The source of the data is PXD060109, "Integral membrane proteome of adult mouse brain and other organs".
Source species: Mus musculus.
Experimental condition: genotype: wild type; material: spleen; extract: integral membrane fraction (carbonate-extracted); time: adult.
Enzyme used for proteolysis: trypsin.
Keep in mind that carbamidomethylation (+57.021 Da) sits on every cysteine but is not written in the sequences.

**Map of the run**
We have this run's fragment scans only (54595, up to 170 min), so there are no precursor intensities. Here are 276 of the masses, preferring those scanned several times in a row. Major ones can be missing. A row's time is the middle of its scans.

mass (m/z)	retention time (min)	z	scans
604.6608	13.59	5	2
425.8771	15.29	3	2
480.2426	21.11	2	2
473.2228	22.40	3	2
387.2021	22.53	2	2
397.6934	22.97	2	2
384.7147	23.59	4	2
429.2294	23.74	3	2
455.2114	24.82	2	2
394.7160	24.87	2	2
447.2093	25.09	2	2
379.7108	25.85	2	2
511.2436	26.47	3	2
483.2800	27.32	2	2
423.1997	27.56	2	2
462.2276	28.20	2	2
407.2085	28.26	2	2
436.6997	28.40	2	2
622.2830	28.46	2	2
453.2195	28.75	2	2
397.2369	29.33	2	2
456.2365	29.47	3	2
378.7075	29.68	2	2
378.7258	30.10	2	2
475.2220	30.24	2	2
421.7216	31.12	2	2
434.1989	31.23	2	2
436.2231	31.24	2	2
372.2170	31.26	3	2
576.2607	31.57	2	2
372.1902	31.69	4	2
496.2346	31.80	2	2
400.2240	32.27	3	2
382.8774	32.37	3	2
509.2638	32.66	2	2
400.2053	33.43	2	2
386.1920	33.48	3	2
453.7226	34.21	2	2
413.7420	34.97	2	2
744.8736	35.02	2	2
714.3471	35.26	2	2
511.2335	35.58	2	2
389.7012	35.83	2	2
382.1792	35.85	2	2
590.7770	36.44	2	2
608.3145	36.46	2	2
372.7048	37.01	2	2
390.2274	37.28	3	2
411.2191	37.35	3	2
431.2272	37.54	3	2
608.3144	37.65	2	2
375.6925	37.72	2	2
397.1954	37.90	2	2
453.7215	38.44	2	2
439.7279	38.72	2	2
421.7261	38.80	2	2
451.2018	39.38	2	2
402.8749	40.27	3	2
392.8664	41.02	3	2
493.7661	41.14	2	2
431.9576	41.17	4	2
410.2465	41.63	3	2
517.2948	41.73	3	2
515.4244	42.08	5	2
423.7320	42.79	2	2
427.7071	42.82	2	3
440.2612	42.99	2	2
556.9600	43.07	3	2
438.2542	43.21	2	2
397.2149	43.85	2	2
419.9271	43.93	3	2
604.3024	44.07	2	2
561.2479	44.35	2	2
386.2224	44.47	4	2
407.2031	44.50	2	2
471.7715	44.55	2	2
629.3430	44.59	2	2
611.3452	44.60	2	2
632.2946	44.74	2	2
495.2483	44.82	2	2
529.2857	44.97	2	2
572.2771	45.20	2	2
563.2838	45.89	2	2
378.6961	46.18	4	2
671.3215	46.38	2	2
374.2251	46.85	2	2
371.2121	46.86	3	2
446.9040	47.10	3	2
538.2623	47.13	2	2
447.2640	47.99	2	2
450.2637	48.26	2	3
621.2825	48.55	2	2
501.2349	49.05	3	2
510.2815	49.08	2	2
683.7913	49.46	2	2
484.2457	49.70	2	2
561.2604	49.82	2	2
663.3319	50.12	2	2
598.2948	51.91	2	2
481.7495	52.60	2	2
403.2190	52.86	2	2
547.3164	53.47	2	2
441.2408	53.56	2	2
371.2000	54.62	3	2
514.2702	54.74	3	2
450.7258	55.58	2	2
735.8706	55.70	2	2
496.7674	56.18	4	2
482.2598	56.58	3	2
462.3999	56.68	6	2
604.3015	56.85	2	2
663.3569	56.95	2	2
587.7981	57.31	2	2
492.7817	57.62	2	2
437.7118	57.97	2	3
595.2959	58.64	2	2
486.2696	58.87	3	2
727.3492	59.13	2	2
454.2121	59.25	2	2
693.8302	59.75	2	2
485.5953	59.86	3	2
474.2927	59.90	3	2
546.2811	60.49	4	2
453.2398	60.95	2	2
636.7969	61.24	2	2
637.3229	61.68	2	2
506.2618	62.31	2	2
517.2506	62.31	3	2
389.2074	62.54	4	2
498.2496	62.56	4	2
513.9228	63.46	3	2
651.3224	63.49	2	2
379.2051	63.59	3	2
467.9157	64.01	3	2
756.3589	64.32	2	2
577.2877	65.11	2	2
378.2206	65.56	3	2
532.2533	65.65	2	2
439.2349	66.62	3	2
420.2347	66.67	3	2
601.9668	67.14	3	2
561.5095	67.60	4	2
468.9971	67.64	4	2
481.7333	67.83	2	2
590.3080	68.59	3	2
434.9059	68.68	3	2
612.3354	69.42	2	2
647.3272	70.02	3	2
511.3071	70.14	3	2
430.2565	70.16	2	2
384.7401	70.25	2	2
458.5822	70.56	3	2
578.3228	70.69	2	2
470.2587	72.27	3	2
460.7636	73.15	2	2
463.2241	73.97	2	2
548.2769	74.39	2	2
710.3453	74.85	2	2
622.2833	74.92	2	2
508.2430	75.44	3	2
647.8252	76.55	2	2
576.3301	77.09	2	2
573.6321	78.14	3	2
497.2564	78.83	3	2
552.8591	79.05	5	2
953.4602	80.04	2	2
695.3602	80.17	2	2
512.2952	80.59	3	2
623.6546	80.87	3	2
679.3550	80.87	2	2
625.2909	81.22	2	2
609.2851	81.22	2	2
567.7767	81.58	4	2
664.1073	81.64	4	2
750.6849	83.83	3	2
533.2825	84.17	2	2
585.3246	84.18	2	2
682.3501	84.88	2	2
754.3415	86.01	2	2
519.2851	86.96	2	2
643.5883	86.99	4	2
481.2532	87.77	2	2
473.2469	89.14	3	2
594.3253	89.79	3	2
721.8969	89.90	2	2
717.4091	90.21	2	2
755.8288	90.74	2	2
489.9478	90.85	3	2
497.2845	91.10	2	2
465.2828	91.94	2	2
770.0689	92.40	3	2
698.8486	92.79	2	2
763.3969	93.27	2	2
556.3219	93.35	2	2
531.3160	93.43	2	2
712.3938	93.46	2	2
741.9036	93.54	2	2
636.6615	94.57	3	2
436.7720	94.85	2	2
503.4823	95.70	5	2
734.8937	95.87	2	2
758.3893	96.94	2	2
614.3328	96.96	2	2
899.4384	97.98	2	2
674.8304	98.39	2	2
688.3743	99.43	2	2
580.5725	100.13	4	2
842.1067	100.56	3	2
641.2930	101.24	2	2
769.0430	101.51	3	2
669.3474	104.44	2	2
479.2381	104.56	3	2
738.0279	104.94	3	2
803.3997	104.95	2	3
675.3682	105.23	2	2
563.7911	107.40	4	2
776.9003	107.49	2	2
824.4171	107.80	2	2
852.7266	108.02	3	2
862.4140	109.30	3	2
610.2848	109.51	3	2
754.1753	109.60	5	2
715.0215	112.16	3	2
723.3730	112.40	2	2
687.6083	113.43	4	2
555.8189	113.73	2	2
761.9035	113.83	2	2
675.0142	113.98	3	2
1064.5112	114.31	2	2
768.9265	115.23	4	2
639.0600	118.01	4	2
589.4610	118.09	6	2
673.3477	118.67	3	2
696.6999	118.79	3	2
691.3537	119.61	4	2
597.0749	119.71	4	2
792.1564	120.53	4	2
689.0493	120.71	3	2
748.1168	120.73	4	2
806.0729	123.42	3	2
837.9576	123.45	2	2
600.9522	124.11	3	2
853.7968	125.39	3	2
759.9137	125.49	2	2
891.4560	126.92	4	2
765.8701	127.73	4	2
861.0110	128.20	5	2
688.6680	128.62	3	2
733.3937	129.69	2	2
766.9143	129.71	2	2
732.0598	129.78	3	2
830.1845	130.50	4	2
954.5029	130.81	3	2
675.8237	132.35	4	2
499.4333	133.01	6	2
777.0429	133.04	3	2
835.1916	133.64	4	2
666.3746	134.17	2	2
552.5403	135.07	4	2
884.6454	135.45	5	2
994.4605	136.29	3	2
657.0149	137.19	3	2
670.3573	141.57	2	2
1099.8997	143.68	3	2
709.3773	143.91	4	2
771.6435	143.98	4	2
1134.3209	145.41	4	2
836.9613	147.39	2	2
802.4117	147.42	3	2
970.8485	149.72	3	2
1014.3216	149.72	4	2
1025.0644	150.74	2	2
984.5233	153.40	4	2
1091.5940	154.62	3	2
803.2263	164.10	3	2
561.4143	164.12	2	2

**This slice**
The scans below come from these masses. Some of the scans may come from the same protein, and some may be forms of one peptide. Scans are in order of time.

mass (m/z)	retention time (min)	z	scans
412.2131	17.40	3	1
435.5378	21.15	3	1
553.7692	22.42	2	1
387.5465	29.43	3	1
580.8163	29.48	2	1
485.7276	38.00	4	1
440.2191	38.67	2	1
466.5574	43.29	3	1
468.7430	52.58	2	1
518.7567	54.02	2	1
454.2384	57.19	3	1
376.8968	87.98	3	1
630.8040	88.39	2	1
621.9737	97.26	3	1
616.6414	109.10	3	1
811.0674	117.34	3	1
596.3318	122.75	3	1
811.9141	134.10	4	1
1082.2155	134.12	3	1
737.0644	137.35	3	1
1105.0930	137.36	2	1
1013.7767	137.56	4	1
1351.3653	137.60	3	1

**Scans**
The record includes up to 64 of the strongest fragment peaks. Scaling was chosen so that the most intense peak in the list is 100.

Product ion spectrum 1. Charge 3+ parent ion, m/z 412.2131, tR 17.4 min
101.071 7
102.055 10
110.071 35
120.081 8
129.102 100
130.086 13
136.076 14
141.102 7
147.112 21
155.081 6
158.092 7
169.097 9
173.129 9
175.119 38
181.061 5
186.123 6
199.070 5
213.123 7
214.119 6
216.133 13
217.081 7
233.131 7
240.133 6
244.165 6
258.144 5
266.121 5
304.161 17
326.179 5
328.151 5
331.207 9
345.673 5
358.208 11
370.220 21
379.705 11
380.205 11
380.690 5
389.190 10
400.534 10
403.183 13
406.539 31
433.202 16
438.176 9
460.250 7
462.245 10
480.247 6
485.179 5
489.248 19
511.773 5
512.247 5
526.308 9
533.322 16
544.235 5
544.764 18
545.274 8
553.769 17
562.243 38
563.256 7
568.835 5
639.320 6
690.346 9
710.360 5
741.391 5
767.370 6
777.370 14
Rank 1: KESLSKEEER, 99%
Matched peaks:
175.12 y1
304.16 y2
433.20 y3
562.24 y4
690.35 y5
345.67 y5++
777.37 y6
389.19 y6++
489.25 y8++
553.77 y9++
258.14 b2
158.09 y1-NH3
544.24 y4-H2O
480.25 y8-H2O++
544.76 y9-H2O++
240.13 b2-H2O
328.15 b3-NH3
406.54 p-NH3+++
102.06 imm(E)

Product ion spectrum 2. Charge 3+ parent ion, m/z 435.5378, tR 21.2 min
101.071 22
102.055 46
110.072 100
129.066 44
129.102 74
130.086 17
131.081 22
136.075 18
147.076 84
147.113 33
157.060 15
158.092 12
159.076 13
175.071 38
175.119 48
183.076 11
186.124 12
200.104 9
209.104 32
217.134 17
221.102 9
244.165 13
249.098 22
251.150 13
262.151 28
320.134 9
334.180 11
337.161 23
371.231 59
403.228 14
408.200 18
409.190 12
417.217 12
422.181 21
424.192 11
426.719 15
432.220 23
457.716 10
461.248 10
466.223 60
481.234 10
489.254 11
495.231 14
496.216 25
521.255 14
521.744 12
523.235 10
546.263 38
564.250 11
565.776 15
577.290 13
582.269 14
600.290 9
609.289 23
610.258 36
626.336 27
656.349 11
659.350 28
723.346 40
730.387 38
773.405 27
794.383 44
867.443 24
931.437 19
Rank 1: SSAQHALNSM[Oxidation]SR, 99%
Matched peaks:
175.12 y1
262.15 y2
409.19 y3
496.22 y4
610.26 y5
723.35 y6
794.38 y7
931.44 y8
466.22 y8++
565.78 y10++
609.29 y11++
175.07 b2
582.27 b6
158.09 y1-NH3
432.22 y4-CH4SO
546.26 y5-CH4SO
659.35 y6-CH4SO
730.39 y7-CH4SO
867.44 y8-CH4SO
457.72 y8-NH3++
521.26 y9-H2O++
521.74 y9-NH3++
577.29 y11-CH4SO++
600.29 y11-H2O++
157.06 b2-H2O
564.25 b6-H2O
147.08 a2
131.08 int. SA-CO
159.08 int. SA
200.10 int. AQ
209.10 int. HA
337.16 int. AQH
408.20 int. AQHA
424.19 int. SAQH
101.07 imm(Q)
110.07 imm(H)

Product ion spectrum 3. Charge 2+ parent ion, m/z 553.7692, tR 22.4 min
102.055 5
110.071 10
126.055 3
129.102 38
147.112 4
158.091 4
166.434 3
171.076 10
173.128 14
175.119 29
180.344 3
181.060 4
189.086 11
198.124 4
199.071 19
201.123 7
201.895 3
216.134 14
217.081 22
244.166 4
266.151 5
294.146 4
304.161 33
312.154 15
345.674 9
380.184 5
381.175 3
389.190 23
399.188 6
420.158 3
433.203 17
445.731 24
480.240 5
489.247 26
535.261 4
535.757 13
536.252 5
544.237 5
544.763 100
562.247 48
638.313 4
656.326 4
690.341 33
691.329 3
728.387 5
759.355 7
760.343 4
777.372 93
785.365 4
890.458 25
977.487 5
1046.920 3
Compared with scan 1, the neutral mass is about 128.09 Da lighter. The peaks in common include scan 1's y2, y3, y4, y5, y5++, y6, y6++ and y8++.
Rank 1: ESLSKEEER, 99%
Matched peaks:
175.12 y1
304.16 y2
433.20 y3
562.25 y4
690.34 y5
345.67 y5++
777.37 y6
389.19 y6++
890.46 y7
445.73 y7++
977.49 y8
489.25 y8++
217.08 b2
158.09 y1-NH3
544.24 y4-H2O
759.36 y6-H2O
760.34 y6-NH3
380.18 y6-H2O++
480.24 y8-H2O++
199.07 b2-H2O
312.15 b3-H2O
399.19 b4-H2O
656.33 b6-H2O
785.37 b7-H2O
102.06 a1
189.09 a2
544.76 p-H2O++
173.13 int. SL-CO
198.12 int. SK-H2O
201.12 int. SL
216.13 int. SK

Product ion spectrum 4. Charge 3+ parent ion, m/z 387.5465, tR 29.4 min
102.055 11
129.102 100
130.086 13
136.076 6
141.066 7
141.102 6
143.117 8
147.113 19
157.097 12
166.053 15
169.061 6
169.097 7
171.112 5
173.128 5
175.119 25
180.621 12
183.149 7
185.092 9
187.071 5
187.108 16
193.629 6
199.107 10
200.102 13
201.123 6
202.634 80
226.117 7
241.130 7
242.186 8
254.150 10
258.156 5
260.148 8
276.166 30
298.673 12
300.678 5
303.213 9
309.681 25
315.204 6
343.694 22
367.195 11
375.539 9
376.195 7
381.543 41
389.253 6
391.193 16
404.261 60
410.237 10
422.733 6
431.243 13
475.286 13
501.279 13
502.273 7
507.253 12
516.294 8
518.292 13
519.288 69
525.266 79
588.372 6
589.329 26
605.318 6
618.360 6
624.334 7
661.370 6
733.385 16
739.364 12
Rank 1: EGLKDVDTRK, 99%
Matched peaks:
147.11 y1
303.21 y2
404.26 y3
202.63 y3++
519.29 y4
260.15 y4++
618.36 y5
309.68 y5++
733.39 y6
367.20 y6++
431.24 y7++
516.29 y9++
187.07 b2
129.10 y1-H2O
130.09 y1-NH3
193.63 y3-H2O++
501.28 y4-H2O
300.68 y5-H2O++
422.73 y7-NH3++
169.06 b2-H2O
410.24 b4-H2O
525.27 b5-H2O
624.33 b6-H2O
739.36 b7-H2O
102.06 a1
381.54 p-H2O+++
143.12 int. GL-CO
171.11 int. GL
242.19 int. LK
258.16 int. TR

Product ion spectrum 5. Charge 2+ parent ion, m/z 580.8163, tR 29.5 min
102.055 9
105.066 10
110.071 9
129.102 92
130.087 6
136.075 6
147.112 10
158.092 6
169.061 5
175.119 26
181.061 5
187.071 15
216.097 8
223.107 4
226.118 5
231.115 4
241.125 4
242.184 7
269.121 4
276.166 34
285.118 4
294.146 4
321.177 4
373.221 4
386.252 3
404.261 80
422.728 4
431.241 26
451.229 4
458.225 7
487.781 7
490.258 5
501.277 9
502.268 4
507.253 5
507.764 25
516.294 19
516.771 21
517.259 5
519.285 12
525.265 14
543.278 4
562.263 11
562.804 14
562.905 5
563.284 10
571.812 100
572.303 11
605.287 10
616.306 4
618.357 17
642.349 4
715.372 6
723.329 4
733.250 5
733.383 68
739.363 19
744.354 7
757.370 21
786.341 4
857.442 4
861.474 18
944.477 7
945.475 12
The same neutral mass as scan 4, in a different charge state and at about the same time. Recurring here: scan 4's b2, y1, y3, y4, y5, y6, y7++ and y9++.
Rank 1: EGLKDVDTRK, 99%
Matched peaks:
147.11 y1
404.26 y3
519.29 y4
618.36 y5
733.38 y6
861.47 y7
431.24 y7++
487.78 y8++
516.29 y9++
187.07 b2
543.28 b5
642.35 b6
757.37 b7
507.76 b9++
129.10 y1-H2O
130.09 y1-NH3
386.25 y3-H2O
501.28 y4-H2O
715.37 y6-H2O
422.73 y7-NH3++
169.06 b2-H2O
525.27 b5-H2O
739.36 b7-H2O
102.06 a1
571.81 p-H2O++
572.30 p-NH3++
242.18 int. LK
458.23 int. KDVD

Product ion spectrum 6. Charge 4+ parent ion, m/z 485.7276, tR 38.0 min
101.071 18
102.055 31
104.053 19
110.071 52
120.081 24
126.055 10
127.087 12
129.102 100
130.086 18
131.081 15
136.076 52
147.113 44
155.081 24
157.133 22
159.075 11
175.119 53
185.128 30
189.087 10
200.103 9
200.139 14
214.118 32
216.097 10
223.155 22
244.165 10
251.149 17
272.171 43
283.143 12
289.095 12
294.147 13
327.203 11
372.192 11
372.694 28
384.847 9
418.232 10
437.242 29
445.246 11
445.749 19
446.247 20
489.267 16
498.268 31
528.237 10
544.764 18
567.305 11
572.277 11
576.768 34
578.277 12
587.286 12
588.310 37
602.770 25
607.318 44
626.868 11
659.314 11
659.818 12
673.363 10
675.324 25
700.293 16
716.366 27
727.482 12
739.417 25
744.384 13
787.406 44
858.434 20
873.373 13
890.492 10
Rank 1: DESSPYAAM[Oxidation]LAAQDVAQR with an M+1 precursor, 70% / DESSP[Oxidation]YAAMLAAQDVAQR with an M+1 precursor, 15%
The fragments leave the site open.
Matched peaks (best match):
175.12 y1
588.31 y5
716.37 y6
787.41 y7
858.43 y8
101.07 imm(Q)
102.06 imm(E)
104.05 imm(M)
136.08 imm(Y)

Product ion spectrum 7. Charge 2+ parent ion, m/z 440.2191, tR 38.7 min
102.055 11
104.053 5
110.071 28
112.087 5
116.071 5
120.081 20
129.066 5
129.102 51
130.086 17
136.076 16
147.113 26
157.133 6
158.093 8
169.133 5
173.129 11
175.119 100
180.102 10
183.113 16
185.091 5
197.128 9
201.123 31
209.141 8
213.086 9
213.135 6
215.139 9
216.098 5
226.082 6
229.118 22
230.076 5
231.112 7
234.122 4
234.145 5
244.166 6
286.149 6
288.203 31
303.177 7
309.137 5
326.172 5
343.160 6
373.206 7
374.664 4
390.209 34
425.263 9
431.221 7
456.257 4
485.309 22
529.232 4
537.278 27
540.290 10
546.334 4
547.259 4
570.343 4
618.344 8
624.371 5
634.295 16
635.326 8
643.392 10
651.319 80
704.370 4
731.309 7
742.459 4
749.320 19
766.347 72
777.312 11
Rank 1: LDNFSQR, 99%
Matched peaks:
175.12 y1
303.18 y2
390.21 y3
537.28 y4
651.32 y5
766.35 y6
229.12 b2
343.16 b3
158.09 y1-NH3
286.15 y2-NH3
634.30 y5-NH3
749.32 y6-NH3
201.12 a2
216.10 int. SQ
230.08 int. DN
112.09 imm(R-NH3)
120.08 imm(F)

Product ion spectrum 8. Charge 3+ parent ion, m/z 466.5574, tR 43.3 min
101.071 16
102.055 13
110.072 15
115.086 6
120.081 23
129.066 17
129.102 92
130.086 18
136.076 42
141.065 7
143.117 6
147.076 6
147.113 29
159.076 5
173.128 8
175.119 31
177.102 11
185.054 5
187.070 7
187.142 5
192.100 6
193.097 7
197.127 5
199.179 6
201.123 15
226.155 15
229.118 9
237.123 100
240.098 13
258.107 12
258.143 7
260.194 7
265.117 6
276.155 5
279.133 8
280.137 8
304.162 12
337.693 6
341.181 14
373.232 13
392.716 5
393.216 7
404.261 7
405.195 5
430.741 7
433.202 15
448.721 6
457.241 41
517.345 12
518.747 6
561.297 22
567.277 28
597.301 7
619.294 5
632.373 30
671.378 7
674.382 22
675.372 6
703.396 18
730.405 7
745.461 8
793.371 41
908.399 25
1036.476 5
Rank 1: TYPKDPYQEEK, 99%
Matched peaks:
147.11 y1
276.16 y2
405.20 y3
793.37 y6
908.40 y7
1036.48 y8
518.75 y8++
567.28 y9++
265.12 b2
433.20 b7++
129.10 y1-H2O
130.09 y1-NH3
258.14 y2-H2O
237.12 a2
341.18 int. PKD
101.07 imm(Q)
102.06 imm(E)
136.08 imm(Y)

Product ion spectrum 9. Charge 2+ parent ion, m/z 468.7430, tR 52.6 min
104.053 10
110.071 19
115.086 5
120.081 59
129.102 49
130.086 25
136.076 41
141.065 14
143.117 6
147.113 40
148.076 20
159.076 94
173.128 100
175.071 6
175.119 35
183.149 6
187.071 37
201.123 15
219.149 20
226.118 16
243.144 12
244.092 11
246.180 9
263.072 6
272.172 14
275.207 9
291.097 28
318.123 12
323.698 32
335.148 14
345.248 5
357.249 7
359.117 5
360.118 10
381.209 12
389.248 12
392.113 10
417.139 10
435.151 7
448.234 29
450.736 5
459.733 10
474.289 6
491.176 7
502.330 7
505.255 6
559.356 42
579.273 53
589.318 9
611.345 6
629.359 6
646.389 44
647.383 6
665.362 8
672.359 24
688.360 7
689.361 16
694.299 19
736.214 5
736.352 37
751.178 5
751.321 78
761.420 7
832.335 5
Rank 1: [Formyl]-FDSGLNKK, 90%
Matched peaks:
147.11 y1
275.21 y2
389.25 y3
502.33 y4
559.36 y5
646.39 y6
323.70 y6++
761.42 y7
381.21 y7++
291.10 b2
435.15 b4
129.10 y1-H2O
130.09 y1-NH3
629.36 y6-NH3
360.12 b3-H2O
417.14 b4-H2O
148.08 a1
459.73 p-H2O++
120.08 imm(F)

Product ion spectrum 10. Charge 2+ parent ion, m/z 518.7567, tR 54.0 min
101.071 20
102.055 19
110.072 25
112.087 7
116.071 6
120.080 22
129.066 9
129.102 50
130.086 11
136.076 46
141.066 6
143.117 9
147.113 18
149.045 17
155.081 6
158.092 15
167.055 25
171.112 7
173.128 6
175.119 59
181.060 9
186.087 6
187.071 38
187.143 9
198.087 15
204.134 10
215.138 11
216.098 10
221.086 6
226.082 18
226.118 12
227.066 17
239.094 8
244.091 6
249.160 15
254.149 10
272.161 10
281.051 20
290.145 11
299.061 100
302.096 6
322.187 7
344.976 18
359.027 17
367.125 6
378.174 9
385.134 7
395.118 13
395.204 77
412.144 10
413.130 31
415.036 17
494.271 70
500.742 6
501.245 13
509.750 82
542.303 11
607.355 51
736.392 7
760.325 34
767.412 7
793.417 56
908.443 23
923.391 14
Rank 1: QDGELVGYR, 99%
Matched peaks:
175.12 y1
395.20 y3
494.27 y4
607.36 y5
736.39 y6
793.42 y7
908.44 y8
244.09 b2
158.09 y1-NH3
378.17 y3-NH3
226.08 b2-H2O
227.07 b2-NH3
412.14 b4-H2O
413.13 b4-NH3
101.07 a1
216.10 a2
509.75 p-H2O++
187.07 int. GE
302.10 int. DGE
102.06 imm(E)
112.09 imm(R-NH3)
136.08 imm(Y)

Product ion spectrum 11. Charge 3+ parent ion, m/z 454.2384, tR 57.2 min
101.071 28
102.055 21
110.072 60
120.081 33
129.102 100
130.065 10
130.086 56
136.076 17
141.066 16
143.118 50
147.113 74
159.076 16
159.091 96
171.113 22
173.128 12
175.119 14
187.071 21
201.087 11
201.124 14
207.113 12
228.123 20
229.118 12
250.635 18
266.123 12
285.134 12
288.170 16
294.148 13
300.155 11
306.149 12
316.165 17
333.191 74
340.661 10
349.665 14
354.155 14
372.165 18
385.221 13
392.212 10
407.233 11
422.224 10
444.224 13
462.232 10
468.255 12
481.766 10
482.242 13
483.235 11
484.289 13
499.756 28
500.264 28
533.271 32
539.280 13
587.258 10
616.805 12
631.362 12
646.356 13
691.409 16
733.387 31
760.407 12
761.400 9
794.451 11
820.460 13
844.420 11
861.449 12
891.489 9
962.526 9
Rank 1: KSFHQSLAEWK, 99%
Matched peaks:
147.11 y1
333.19 y2
462.23 y3
533.27 y4
646.36 y5
733.39 y6
861.45 y7
499.76 y8++
616.81 y10++
500.26 b4
250.64 b4++
129.10 y1-H2O
130.09 y1-NH3
316.17 y2-NH3
444.22 y3-H2O
844.42 y7-NH3
422.22 y7-H2O++
483.24 b4-NH3
306.15 b5-NH3++
349.67 b6-NH3++
173.13 int. SL-CO
201.09 int. AE
201.12 int. SL
266.12 int. HQ
285.13 int. FH
354.16 int. SFH-H2O
372.17 int. SFH
101.07 imm(Q)
102.06 imm(E)
110.07 imm(H)
120.08 imm(F)
159.09 imm(W)

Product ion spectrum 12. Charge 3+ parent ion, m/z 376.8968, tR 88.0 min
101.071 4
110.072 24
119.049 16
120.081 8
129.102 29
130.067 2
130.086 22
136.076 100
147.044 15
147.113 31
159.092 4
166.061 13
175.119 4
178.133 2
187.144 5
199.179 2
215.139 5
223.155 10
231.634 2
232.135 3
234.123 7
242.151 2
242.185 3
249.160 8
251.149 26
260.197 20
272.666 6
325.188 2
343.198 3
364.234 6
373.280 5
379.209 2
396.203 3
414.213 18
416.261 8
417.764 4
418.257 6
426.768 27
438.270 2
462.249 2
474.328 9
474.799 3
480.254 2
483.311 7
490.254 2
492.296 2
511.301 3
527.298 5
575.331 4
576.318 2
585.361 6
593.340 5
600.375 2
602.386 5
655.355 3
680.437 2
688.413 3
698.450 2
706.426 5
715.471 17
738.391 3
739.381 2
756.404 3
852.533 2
Rank 1: YIHLQTLLK, 99%
Matched peaks:
147.11 y1
260.20 y2
373.28 y3
187.14 y3++
474.33 y4
602.39 y5
715.47 y6
852.53 y7
426.77 y7++
483.31 y8++
414.21 b3
527.30 b4
655.36 b5
756.40 b6
129.10 y1-H2O
130.09 y1-NH3
242.19 y2-H2O
585.36 y5-NH3
698.45 y6-NH3
417.76 y7-H2O++
418.26 y7-NH3++
474.80 y8-NH3++
396.20 b3-H2O
738.39 b6-H2O
739.38 b6-NH3
249.16 a2
215.14 int. TL
223.16 int. IH-CO
242.15 int. LQ
251.15 int. IH
325.19 int. LQT-H2O
343.20 int. LQT
364.23 int. IHL
379.21 int. HLQ
480.25 int. HLQT
492.30 int. IHLQ
101.07 imm(Q)
110.07 imm(H)
136.08 imm(Y)

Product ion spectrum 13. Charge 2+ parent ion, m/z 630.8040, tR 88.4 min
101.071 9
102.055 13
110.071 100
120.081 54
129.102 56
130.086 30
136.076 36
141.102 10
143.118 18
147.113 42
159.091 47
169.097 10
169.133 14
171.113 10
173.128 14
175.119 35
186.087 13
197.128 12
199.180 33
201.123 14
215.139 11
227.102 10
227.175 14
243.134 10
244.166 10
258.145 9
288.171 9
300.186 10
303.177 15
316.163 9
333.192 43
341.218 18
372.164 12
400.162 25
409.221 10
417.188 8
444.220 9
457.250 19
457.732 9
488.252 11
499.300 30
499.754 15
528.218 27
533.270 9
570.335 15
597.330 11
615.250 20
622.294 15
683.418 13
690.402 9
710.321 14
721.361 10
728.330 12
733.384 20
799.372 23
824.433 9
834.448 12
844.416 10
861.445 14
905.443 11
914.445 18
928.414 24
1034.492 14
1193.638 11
Relative to scan 11, the neutral mass is about 100.10 Da lighter. The peaks in common include scan 11's y1, y2, y4, y6, y7 and y8++. Shifted by that mass: that scan's b4 to 400.16 (b3 here).
Rank 1: [Formyl]-SFHQSLAEWK, 75% / S[Formyl]FHQSLAEWK, 15%
The fragments leave the site open.
Matched peaks (best match):
147.11 y1
333.19 y2
533.27 y4
733.38 y6
861.45 y7
499.75 y8++
400.16 b3
528.22 b4
615.25 b5
728.33 b6
799.37 b7
928.41 b8
129.10 y1-H2O
130.09 y1-NH3
316.16 y2-NH3
444.22 y3-H2O
844.42 y7-NH3
710.32 b6-H2O
372.16 a3
622.29 p-NH3++
173.13 int. SL-CO
201.12 int. SL
101.07 imm(Q)
102.06 imm(E)
110.07 imm(H)
120.08 imm(F)
159.09 imm(W)

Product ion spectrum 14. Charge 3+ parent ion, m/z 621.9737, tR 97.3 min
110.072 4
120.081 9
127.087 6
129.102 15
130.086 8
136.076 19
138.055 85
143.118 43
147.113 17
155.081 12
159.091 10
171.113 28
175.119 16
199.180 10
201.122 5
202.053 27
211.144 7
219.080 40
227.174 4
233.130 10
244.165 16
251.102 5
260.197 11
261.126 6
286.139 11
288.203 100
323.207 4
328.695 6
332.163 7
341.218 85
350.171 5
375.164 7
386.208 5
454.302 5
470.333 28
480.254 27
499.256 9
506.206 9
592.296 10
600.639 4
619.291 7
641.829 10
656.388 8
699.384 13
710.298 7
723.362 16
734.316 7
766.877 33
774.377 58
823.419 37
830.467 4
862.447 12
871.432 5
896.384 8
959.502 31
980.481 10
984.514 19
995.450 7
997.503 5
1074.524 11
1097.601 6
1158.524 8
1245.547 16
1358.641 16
Rank 1: AM[Oxidation]LSYVWPEDRPDLR, 99%
Matched peaks:
175.12 y1
288.20 y2
656.39 y5
328.70 y5++
386.21 y6++
997.50 y8
499.26 y8++
592.30 y9++
641.83 y10++
723.36 y11++
766.88 y12++
823.42 y13++
219.08 b2
332.16 b3
980.48 y8-NH3
155.08 b2-CH4SO
600.64 p-CH4SO+++
350.17 int. SYV
136.08 imm(Y)
159.09 imm(W)
Probable second peptide in the scan: GLDPYNMLPPK/2 at m/z 622.82, with y1 147.11, b2 171.11, y2 244.17, b3 286.14, y3 341.22, y4 454.30, y6 699.38, y7 862.45, y8 959.50, y9 1074.52

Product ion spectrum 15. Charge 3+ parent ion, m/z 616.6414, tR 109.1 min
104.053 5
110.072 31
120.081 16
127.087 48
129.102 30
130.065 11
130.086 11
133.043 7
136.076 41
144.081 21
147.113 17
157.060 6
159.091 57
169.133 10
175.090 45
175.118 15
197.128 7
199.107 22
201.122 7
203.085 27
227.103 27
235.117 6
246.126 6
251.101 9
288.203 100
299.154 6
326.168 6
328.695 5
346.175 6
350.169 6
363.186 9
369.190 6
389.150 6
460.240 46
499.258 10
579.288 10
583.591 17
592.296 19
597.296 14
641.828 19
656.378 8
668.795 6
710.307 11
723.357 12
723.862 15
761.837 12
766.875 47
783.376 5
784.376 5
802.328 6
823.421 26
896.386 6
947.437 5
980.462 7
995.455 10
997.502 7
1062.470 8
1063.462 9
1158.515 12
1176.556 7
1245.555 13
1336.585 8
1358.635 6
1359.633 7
Compared with scan 14, this peptide measures about 16.00 Da lighter. Recurring here: that scan's y5, y5++, y8, y8++, y9++, y10++, y12++ and y13++. Shifted by that mass: that scan's b2 to 203.09.
Rank 1: AMLSYVWPEDRPDLR, 99%
Matched peaks:
175.12 y1
288.20 y2
656.38 y5
328.70 y5++
997.50 y8
499.26 y8++
592.30 y9++
641.83 y10++
766.88 y12++
823.42 y13++
203.09 b2
723.36 b12++
980.46 y8-NH3
175.09 a2
199.11 int. PE-CO
201.12 int. LS
227.10 int. PE
251.10 int. SY
350.17 int. SYV
369.19 int. DRP
710.31 int. PEDRPD
104.05 imm(M)
136.08 imm(Y)
159.09 imm(W)
723.86 b12++ 13C
Probable second peptide in the scan: VPEWCLDYWHPSEK/3 at m/z 615.95, with y1 147.11, b2 197.13, y3 363.19, y4 460.24, y5 597.30, y6 783.38

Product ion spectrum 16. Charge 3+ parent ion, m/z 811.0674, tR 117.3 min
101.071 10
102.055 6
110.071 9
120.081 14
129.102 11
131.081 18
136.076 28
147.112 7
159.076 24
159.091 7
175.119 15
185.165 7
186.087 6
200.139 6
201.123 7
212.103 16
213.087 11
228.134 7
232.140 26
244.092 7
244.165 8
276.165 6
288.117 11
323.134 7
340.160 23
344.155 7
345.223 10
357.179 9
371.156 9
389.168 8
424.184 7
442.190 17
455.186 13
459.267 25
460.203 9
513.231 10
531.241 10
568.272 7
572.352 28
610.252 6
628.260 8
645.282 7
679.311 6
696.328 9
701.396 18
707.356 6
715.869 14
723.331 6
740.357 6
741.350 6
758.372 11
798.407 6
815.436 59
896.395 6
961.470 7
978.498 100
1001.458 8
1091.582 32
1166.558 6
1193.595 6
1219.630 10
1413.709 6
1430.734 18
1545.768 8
Rank 1: SAETAANLQDPNQLYNELNLGR, 99%
Matched peaks:
175.12 y1
232.14 y2
345.22 y3
459.27 y4
572.35 y5
701.40 y6
815.44 y7
978.50 y8
1091.58 y9
1219.63 y10
1430.73 y12
715.87 y12++
1545.77 y13
159.08 b2
288.12 b3
389.17 b4
460.20 b5
531.24 b6
645.28 b7
758.37 b8
1001.46 b10
798.41 y7-NH3
961.47 y8-NH3
1413.71 y12-NH3
707.36 y12-NH3++
371.16 b4-H2O
442.19 b5-H2O
513.23 b6-H2O
628.26 b7-NH3
740.36 b8-H2O
741.35 b8-NH3
131.08 a2
186.09 int. AN
200.14 int. NL-CO
212.10 int. PN
213.09 int. DP
228.13 int. NL
244.09 int. QD
340.16 int. PNQ
357.18 int. LQD
455.19 int. QDPN
101.07 imm(Q)
102.06 imm(E)
136.08 imm(Y)

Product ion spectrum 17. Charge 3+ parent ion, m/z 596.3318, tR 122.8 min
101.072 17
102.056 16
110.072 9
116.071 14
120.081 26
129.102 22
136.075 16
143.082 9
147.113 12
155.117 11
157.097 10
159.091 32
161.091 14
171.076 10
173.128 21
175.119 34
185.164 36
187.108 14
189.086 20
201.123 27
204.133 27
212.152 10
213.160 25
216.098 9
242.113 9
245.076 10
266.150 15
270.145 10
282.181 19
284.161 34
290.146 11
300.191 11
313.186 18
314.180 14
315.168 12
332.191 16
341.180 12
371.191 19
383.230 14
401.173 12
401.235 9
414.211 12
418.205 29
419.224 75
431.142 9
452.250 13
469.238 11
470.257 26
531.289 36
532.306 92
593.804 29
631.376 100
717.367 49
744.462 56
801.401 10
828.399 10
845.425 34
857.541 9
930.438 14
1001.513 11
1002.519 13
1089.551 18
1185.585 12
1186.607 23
Rank 1: LSTVVDADEIIVLSQGK, 99%
Matched peaks:
147.11 y1
204.13 y2
332.19 y3
419.22 y4
532.31 y5
631.38 y6
744.46 y7
857.54 y8
201.12 b2
401.24 b4
801.40 b8
930.44 b9
129.10 y1-H2O
187.11 y2-NH3
314.18 y3-H2O
315.17 y3-NH3
284.16 b3-H2O
383.23 b4-H2O
173.13 a2
282.18 int. TVV-H2O
300.19 int. TVV
431.14 int. DADE
101.07 imm(Q)
102.06 imm(E)

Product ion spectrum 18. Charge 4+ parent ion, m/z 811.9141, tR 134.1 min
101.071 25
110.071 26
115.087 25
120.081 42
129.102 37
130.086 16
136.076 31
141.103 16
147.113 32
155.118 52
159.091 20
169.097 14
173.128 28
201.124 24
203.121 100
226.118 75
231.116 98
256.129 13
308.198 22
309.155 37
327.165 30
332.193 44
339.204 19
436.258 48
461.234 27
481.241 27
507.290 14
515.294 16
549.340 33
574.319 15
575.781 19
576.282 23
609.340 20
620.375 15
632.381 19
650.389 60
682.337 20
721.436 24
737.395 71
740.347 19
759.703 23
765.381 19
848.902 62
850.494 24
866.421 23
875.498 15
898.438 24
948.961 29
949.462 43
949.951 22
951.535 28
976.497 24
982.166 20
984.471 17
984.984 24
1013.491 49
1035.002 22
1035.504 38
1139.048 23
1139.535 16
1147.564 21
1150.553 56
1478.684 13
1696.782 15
Rank 1: VMAPPLQITPQTATVAFDNVHFEYIEGQK, 99%
Matched peaks:
147.11 y1
332.19 y3
461.23 y4
574.32 y5
866.42 y7
1013.49 y8
1150.55 y9
575.78 y9++
682.34 y11++
1478.68 y12
1696.78 y14
848.90 y14++
898.44 y15++
948.96 y16++
984.47 y17++
1035.00 y18++
1147.56 y20++
765.38 y20+++
231.12 b2
609.34 b6
737.40 b7
850.49 b8
951.54 b9
129.10 y1-H2O
130.09 y1-NH3
1139.05 y20-NH3++
203.12 a2
141.10 int. AP-CO
169.10 int. AP
173.13 int. TV-CO
201.12 int. TV
226.12 int. PQ
308.20 int. PPL
309.16 int. TPQ-H2O
327.17 int. TPQ
339.20 int. PLQ
436.26 int. PPLQ
549.34 int. PPLQI
650.39 int. PPLQIT
101.07 imm(Q)
110.07 imm(H)
120.08 imm(F)
136.08 imm(Y)
576.28 y9++ 13C
949.46 y16++ 13C
1035.50 y18++ 13C

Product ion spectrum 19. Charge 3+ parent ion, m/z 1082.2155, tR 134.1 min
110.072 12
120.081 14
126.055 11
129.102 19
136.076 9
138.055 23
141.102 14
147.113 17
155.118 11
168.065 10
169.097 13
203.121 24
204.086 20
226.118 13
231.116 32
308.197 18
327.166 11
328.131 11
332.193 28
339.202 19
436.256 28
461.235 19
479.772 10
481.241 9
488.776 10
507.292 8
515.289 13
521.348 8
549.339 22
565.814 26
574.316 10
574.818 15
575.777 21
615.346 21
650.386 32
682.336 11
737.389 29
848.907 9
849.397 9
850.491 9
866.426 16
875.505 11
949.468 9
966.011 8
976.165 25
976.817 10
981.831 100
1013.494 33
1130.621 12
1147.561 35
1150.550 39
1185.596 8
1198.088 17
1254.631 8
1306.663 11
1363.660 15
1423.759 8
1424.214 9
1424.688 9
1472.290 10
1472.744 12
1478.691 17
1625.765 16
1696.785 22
Same neutral mass as scan 18, at another charge and at about the same time. The peaks in common include that scan's y8, y9, y9++, y11++, y12, y14, y14++ and y20++.
Rank 1: VMAPPLQITPQTATVAFDNVHFEYIEGQK, 99%
Matched peaks:
147.11 y1
332.19 y3
461.24 y4
574.32 y5
866.43 y7
1013.49 y8
1150.55 y9
575.78 y9++
1363.66 y11
682.34 y11++
1478.69 y12
1625.77 y13
1696.79 y14
848.91 y14++
1147.56 y20++
1198.09 y21++
981.83 y26+++
231.12 b2
850.49 b8
1254.63 b23++
129.10 y1-H2O
849.40 y7-NH3
203.12 a2
141.10 int. AP-CO
169.10 int. AP
226.12 int. PQ
308.20 int. PPL
327.17 int. TPQ
339.20 int. PLQ
436.26 int. PPLQ
549.34 int. PPLQI
650.39 int. PPLQIT
110.07 imm(H)
120.08 imm(F)
136.08 imm(Y)

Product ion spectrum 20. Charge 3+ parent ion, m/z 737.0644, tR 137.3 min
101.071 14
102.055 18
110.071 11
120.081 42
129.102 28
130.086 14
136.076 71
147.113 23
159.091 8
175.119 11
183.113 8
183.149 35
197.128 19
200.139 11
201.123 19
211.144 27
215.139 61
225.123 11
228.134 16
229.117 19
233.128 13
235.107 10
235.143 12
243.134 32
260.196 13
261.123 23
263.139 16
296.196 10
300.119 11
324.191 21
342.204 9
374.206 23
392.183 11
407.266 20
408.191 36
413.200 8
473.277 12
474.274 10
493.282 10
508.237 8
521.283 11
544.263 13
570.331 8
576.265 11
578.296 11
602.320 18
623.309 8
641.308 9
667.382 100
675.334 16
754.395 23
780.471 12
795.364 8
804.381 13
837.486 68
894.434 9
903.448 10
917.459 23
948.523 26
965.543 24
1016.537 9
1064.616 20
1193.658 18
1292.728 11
Rank 1: EIVSDPIYVEVQGLPYFIK, 99%
Matched peaks:
147.11 y1
260.20 y2
407.27 y3
570.33 y4
667.38 y5
780.47 y6
837.49 y7
965.54 y8
1064.62 y9
1193.66 y10
1292.73 y11
243.13 b2
342.20 b3
544.26 b5
641.31 b6
754.40 b7
917.46 b8
1016.54 b9
129.10 y1-H2O
130.09 y1-NH3
948.52 y8-NH3
225.12 b2-H2O
324.19 b3-H2O
623.31 b6-H2O
102.06 a1
215.14 a2
183.15 int. PI-CO
200.14 int. VQ-CO
201.12 int. VE-CO
211.14 int. PI
228.13 int. VQ
229.12 int. VE
233.13 int. PY-CO
235.14 int. YV-CO
261.12 int. PY
263.14 int. YV
300.12 int. SDP
374.21 int. PIY
392.18 int. YVE
408.19 int. PYF
413.20 int. SDPI
473.28 int. PIYV
602.32 int. PIYVE
101.07 imm(Q)
120.08 imm(F)
136.08 imm(Y)

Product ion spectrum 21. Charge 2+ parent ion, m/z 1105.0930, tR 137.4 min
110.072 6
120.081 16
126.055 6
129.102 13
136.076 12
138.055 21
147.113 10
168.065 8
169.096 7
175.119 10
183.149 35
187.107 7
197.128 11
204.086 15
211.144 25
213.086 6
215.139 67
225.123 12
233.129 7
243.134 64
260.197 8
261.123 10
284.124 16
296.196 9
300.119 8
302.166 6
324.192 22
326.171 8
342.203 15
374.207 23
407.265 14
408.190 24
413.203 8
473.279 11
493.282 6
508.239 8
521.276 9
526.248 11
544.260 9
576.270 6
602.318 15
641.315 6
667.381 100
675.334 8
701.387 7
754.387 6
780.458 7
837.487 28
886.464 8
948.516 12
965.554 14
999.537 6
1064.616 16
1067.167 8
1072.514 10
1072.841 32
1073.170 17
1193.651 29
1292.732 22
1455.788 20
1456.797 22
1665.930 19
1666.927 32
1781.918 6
The same neutral mass as scan 20, at another charge and at about the same time. The peaks in common include scan 20's y3, y5, y6, y7, y8, y9, y10 and y11.
Rank 1: EIVSDPIYVEVQGLPYFIK, 99%
Matched peaks:
147.11 y1
260.20 y2
407.27 y3
667.38 y5
780.46 y6
837.49 y7
965.55 y8
1064.62 y9
1193.65 y10
1292.73 y11
1455.79 y12
1665.93 y14
243.13 b2
342.20 b3
544.26 b5
641.32 b6
754.39 b7
129.10 y1-H2O
948.52 y8-NH3
225.12 b2-H2O
324.19 b3-H2O
526.25 b5-H2O
215.14 a2
169.10 int. VS-H2O
183.15 int. PI-CO
187.11 int. VS
211.14 int. PI
213.09 int. DP
233.13 int. PY-CO
261.12 int. PY
300.12 int. SDP
326.17 int. DPI
374.21 int. PIY
408.19 int. PYF
413.20 int. SDPI
473.28 int. PIYV
521.28 int. LPYF
602.32 int. PIYVE
701.39 int. PIYVEV
120.08 imm(F)
136.08 imm(Y)
1456.80 y12 13C
1666.93 y14 13C

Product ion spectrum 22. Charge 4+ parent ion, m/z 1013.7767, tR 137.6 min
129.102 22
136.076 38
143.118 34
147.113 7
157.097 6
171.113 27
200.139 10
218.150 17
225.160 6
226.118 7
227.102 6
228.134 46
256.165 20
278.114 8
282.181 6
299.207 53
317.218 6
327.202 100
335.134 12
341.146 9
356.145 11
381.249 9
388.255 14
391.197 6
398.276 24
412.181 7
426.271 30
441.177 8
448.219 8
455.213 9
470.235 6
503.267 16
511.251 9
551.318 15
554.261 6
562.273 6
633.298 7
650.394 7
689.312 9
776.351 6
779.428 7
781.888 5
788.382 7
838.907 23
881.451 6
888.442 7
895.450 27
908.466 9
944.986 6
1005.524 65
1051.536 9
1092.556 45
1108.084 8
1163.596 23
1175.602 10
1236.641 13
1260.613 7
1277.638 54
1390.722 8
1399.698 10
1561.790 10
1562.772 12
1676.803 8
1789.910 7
Rank 1: AVGVVPQDAVLFHNTIYYNLLYGNINASPEEVYAVAK, 99%
Matched peaks:
147.11 y1
218.15 y2
317.22 y3
388.26 y4
551.32 y5
779.43 y7
908.47 y8
1005.52 y9
503.27 y9++
1092.56 y10
1163.60 y11
1277.64 y12
1390.72 y13
1561.79 y15
171.11 b2
228.13 b3
327.20 b4
426.27 b5
1051.54 b19++
1108.08 b20++
129.10 y1-H2O
299.21 y3-H2O
1260.61 y12-NH3
143.12 a2
200.14 a3
398.28 a5
157.10 int. VG
226.12 int. PQ
227.10 int. PE
256.17 int. VGV
278.11 int. YN
335.13 int. YGN
341.15 int. PQD
356.15 int. PEE
391.20 int. YNL
412.18 int. PQDA
441.18 int. YYN
448.22 int. LYGN
455.21 int. PEEV
511.25 int. PQDAV
554.26 int. IYYN
689.31 int. PEEVYA
136.08 imm(Y)

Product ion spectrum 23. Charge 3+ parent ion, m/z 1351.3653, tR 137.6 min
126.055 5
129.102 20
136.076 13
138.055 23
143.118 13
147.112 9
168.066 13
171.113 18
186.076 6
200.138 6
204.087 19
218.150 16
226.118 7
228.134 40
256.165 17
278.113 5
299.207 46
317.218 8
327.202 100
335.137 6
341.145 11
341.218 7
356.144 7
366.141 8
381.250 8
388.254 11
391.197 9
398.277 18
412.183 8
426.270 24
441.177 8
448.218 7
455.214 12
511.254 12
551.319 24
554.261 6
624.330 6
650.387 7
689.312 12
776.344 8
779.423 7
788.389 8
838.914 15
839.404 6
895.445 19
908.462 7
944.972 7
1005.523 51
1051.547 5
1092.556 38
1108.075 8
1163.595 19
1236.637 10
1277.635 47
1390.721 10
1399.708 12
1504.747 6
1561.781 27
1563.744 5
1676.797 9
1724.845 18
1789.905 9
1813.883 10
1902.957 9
Same neutral mass as scan 22, at another charge and at about the same time. Shared peaks include that scan's y7, y8, y9, y10, y11, y12, y13 and y15.
Rank 1: AVGVVPQDAVLFHNTIYYNLLYGNINASPEEVYAVAK, 99%
Matched peaks:
147.11 y1
218.15 y2
317.22 y3
388.25 y4
551.32 y5
650.39 y6
779.42 y7
908.46 y8
1005.52 y9
1092.56 y10
1163.60 y11
1277.64 y12
1390.72 y13
1504.75 y14
1561.78 y15
1724.85 y16
171.11 b2
228.13 b3
327.20 b4
426.27 b5
1051.55 b19++
1108.08 b20++
129.10 y1-H2O
299.21 y3-H2O
143.12 a2
200.14 a3
398.28 a5
226.12 int. PQ
256.17 int. VGV
278.11 int. YN
335.14 int. YGN
341.15 int. PQD
341.22 int. NLL
356.14 int. PEE
391.20 int. YNL
412.18 int. PQDA
441.18 int. YYN
448.22 int. LYGN
455.21 int. PEEV
511.25 int. PQDAV
554.26 int. IYYN
624.33 int. PQDAVL
689.31 int. PEEVYA
136.08 imm(Y)

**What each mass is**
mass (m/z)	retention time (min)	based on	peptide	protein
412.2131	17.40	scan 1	KESLSKEEER	Abcb7
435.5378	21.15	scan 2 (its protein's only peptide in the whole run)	SSAQHALNSM[Oxidation]SR	Cxcr4 (rests on one peptide)
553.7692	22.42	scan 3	ESLSKEEER	Abcb7
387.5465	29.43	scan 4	EGLKDVDTRK	Abcb7
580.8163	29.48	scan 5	EGLKDVDTRK	Abcb7
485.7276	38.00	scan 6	DESSPYAAM[Oxidation]LAAQDVAQR with an M+1 precursor (site uncertain)	Rps14
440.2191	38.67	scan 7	LDNFSQR	Mertk
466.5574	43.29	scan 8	TYPKDPYQEEK	Acp2
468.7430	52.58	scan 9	[Formyl]-FDSGLNKK	Atp1b3
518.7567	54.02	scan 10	QDGELVGYR	Mertk
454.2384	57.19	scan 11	KSFHQSLAEWK	Atp1b3
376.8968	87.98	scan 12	YIHLQTLLK	Mertk
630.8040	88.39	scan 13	[Formyl]-SFHQSLAEWK (site uncertain)	Atp1b3
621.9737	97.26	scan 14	AM[Oxidation]LSYVWPEDRPDLR	Abcb7
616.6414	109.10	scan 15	AMLSYVWPEDRPDLR	Abcb7
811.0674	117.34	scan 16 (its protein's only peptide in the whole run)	SAETAANLQDPNQLYNELNLGR	Cd247 (rests on one peptide)
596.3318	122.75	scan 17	LSTVVDADEIIVLSQGK	Abcb7
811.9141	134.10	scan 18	VMAPPLQITPQTATVAFDNVHFEYIEGQK	Abcb7
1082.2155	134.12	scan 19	VMAPPLQITPQTATVAFDNVHFEYIEGQK	Abcb7
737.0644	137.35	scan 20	EIVSDPIYVEVQGLPYFIK	Mertk
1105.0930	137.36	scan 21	EIVSDPIYVEVQGLPYFIK	Mertk
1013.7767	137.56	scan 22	AVGVVPQDAVLFHNTIYYNLLYGNINASPEEVYAVAK	Abcb7
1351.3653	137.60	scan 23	AVGVVPQDAVLFHNTIYYNLLYGNINASPEEVYAVAK	Abcb7

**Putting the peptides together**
- Scans 1, 3, 4, 5, 14, 15, 17, 18, 19, 22 and 23: 7 peptides of Iron-sulfur clusters transporter ABCB7, mitochondrial (Abcb7, Q61102). These scans cover residues 110-119, 123-137, 458-486, 547-583, 667-683 and 724-733 of its 752 residues.
- Scans 7, 10, 12, 20 and 21: 4 peptides of Tyrosine-protein kinase Mer (Mertk, Q60805). These scans cover residues 178-196, 408-416, 618-624 and 689-697 of its 994 residues.
- Scans 9, 11 and 13: 3 peptides of Sodium/potassium-transporting ATPase subunit beta-3 (Atp1b3, P97370). These scans cover residues 7-17 and 236-243 of its 278 residues.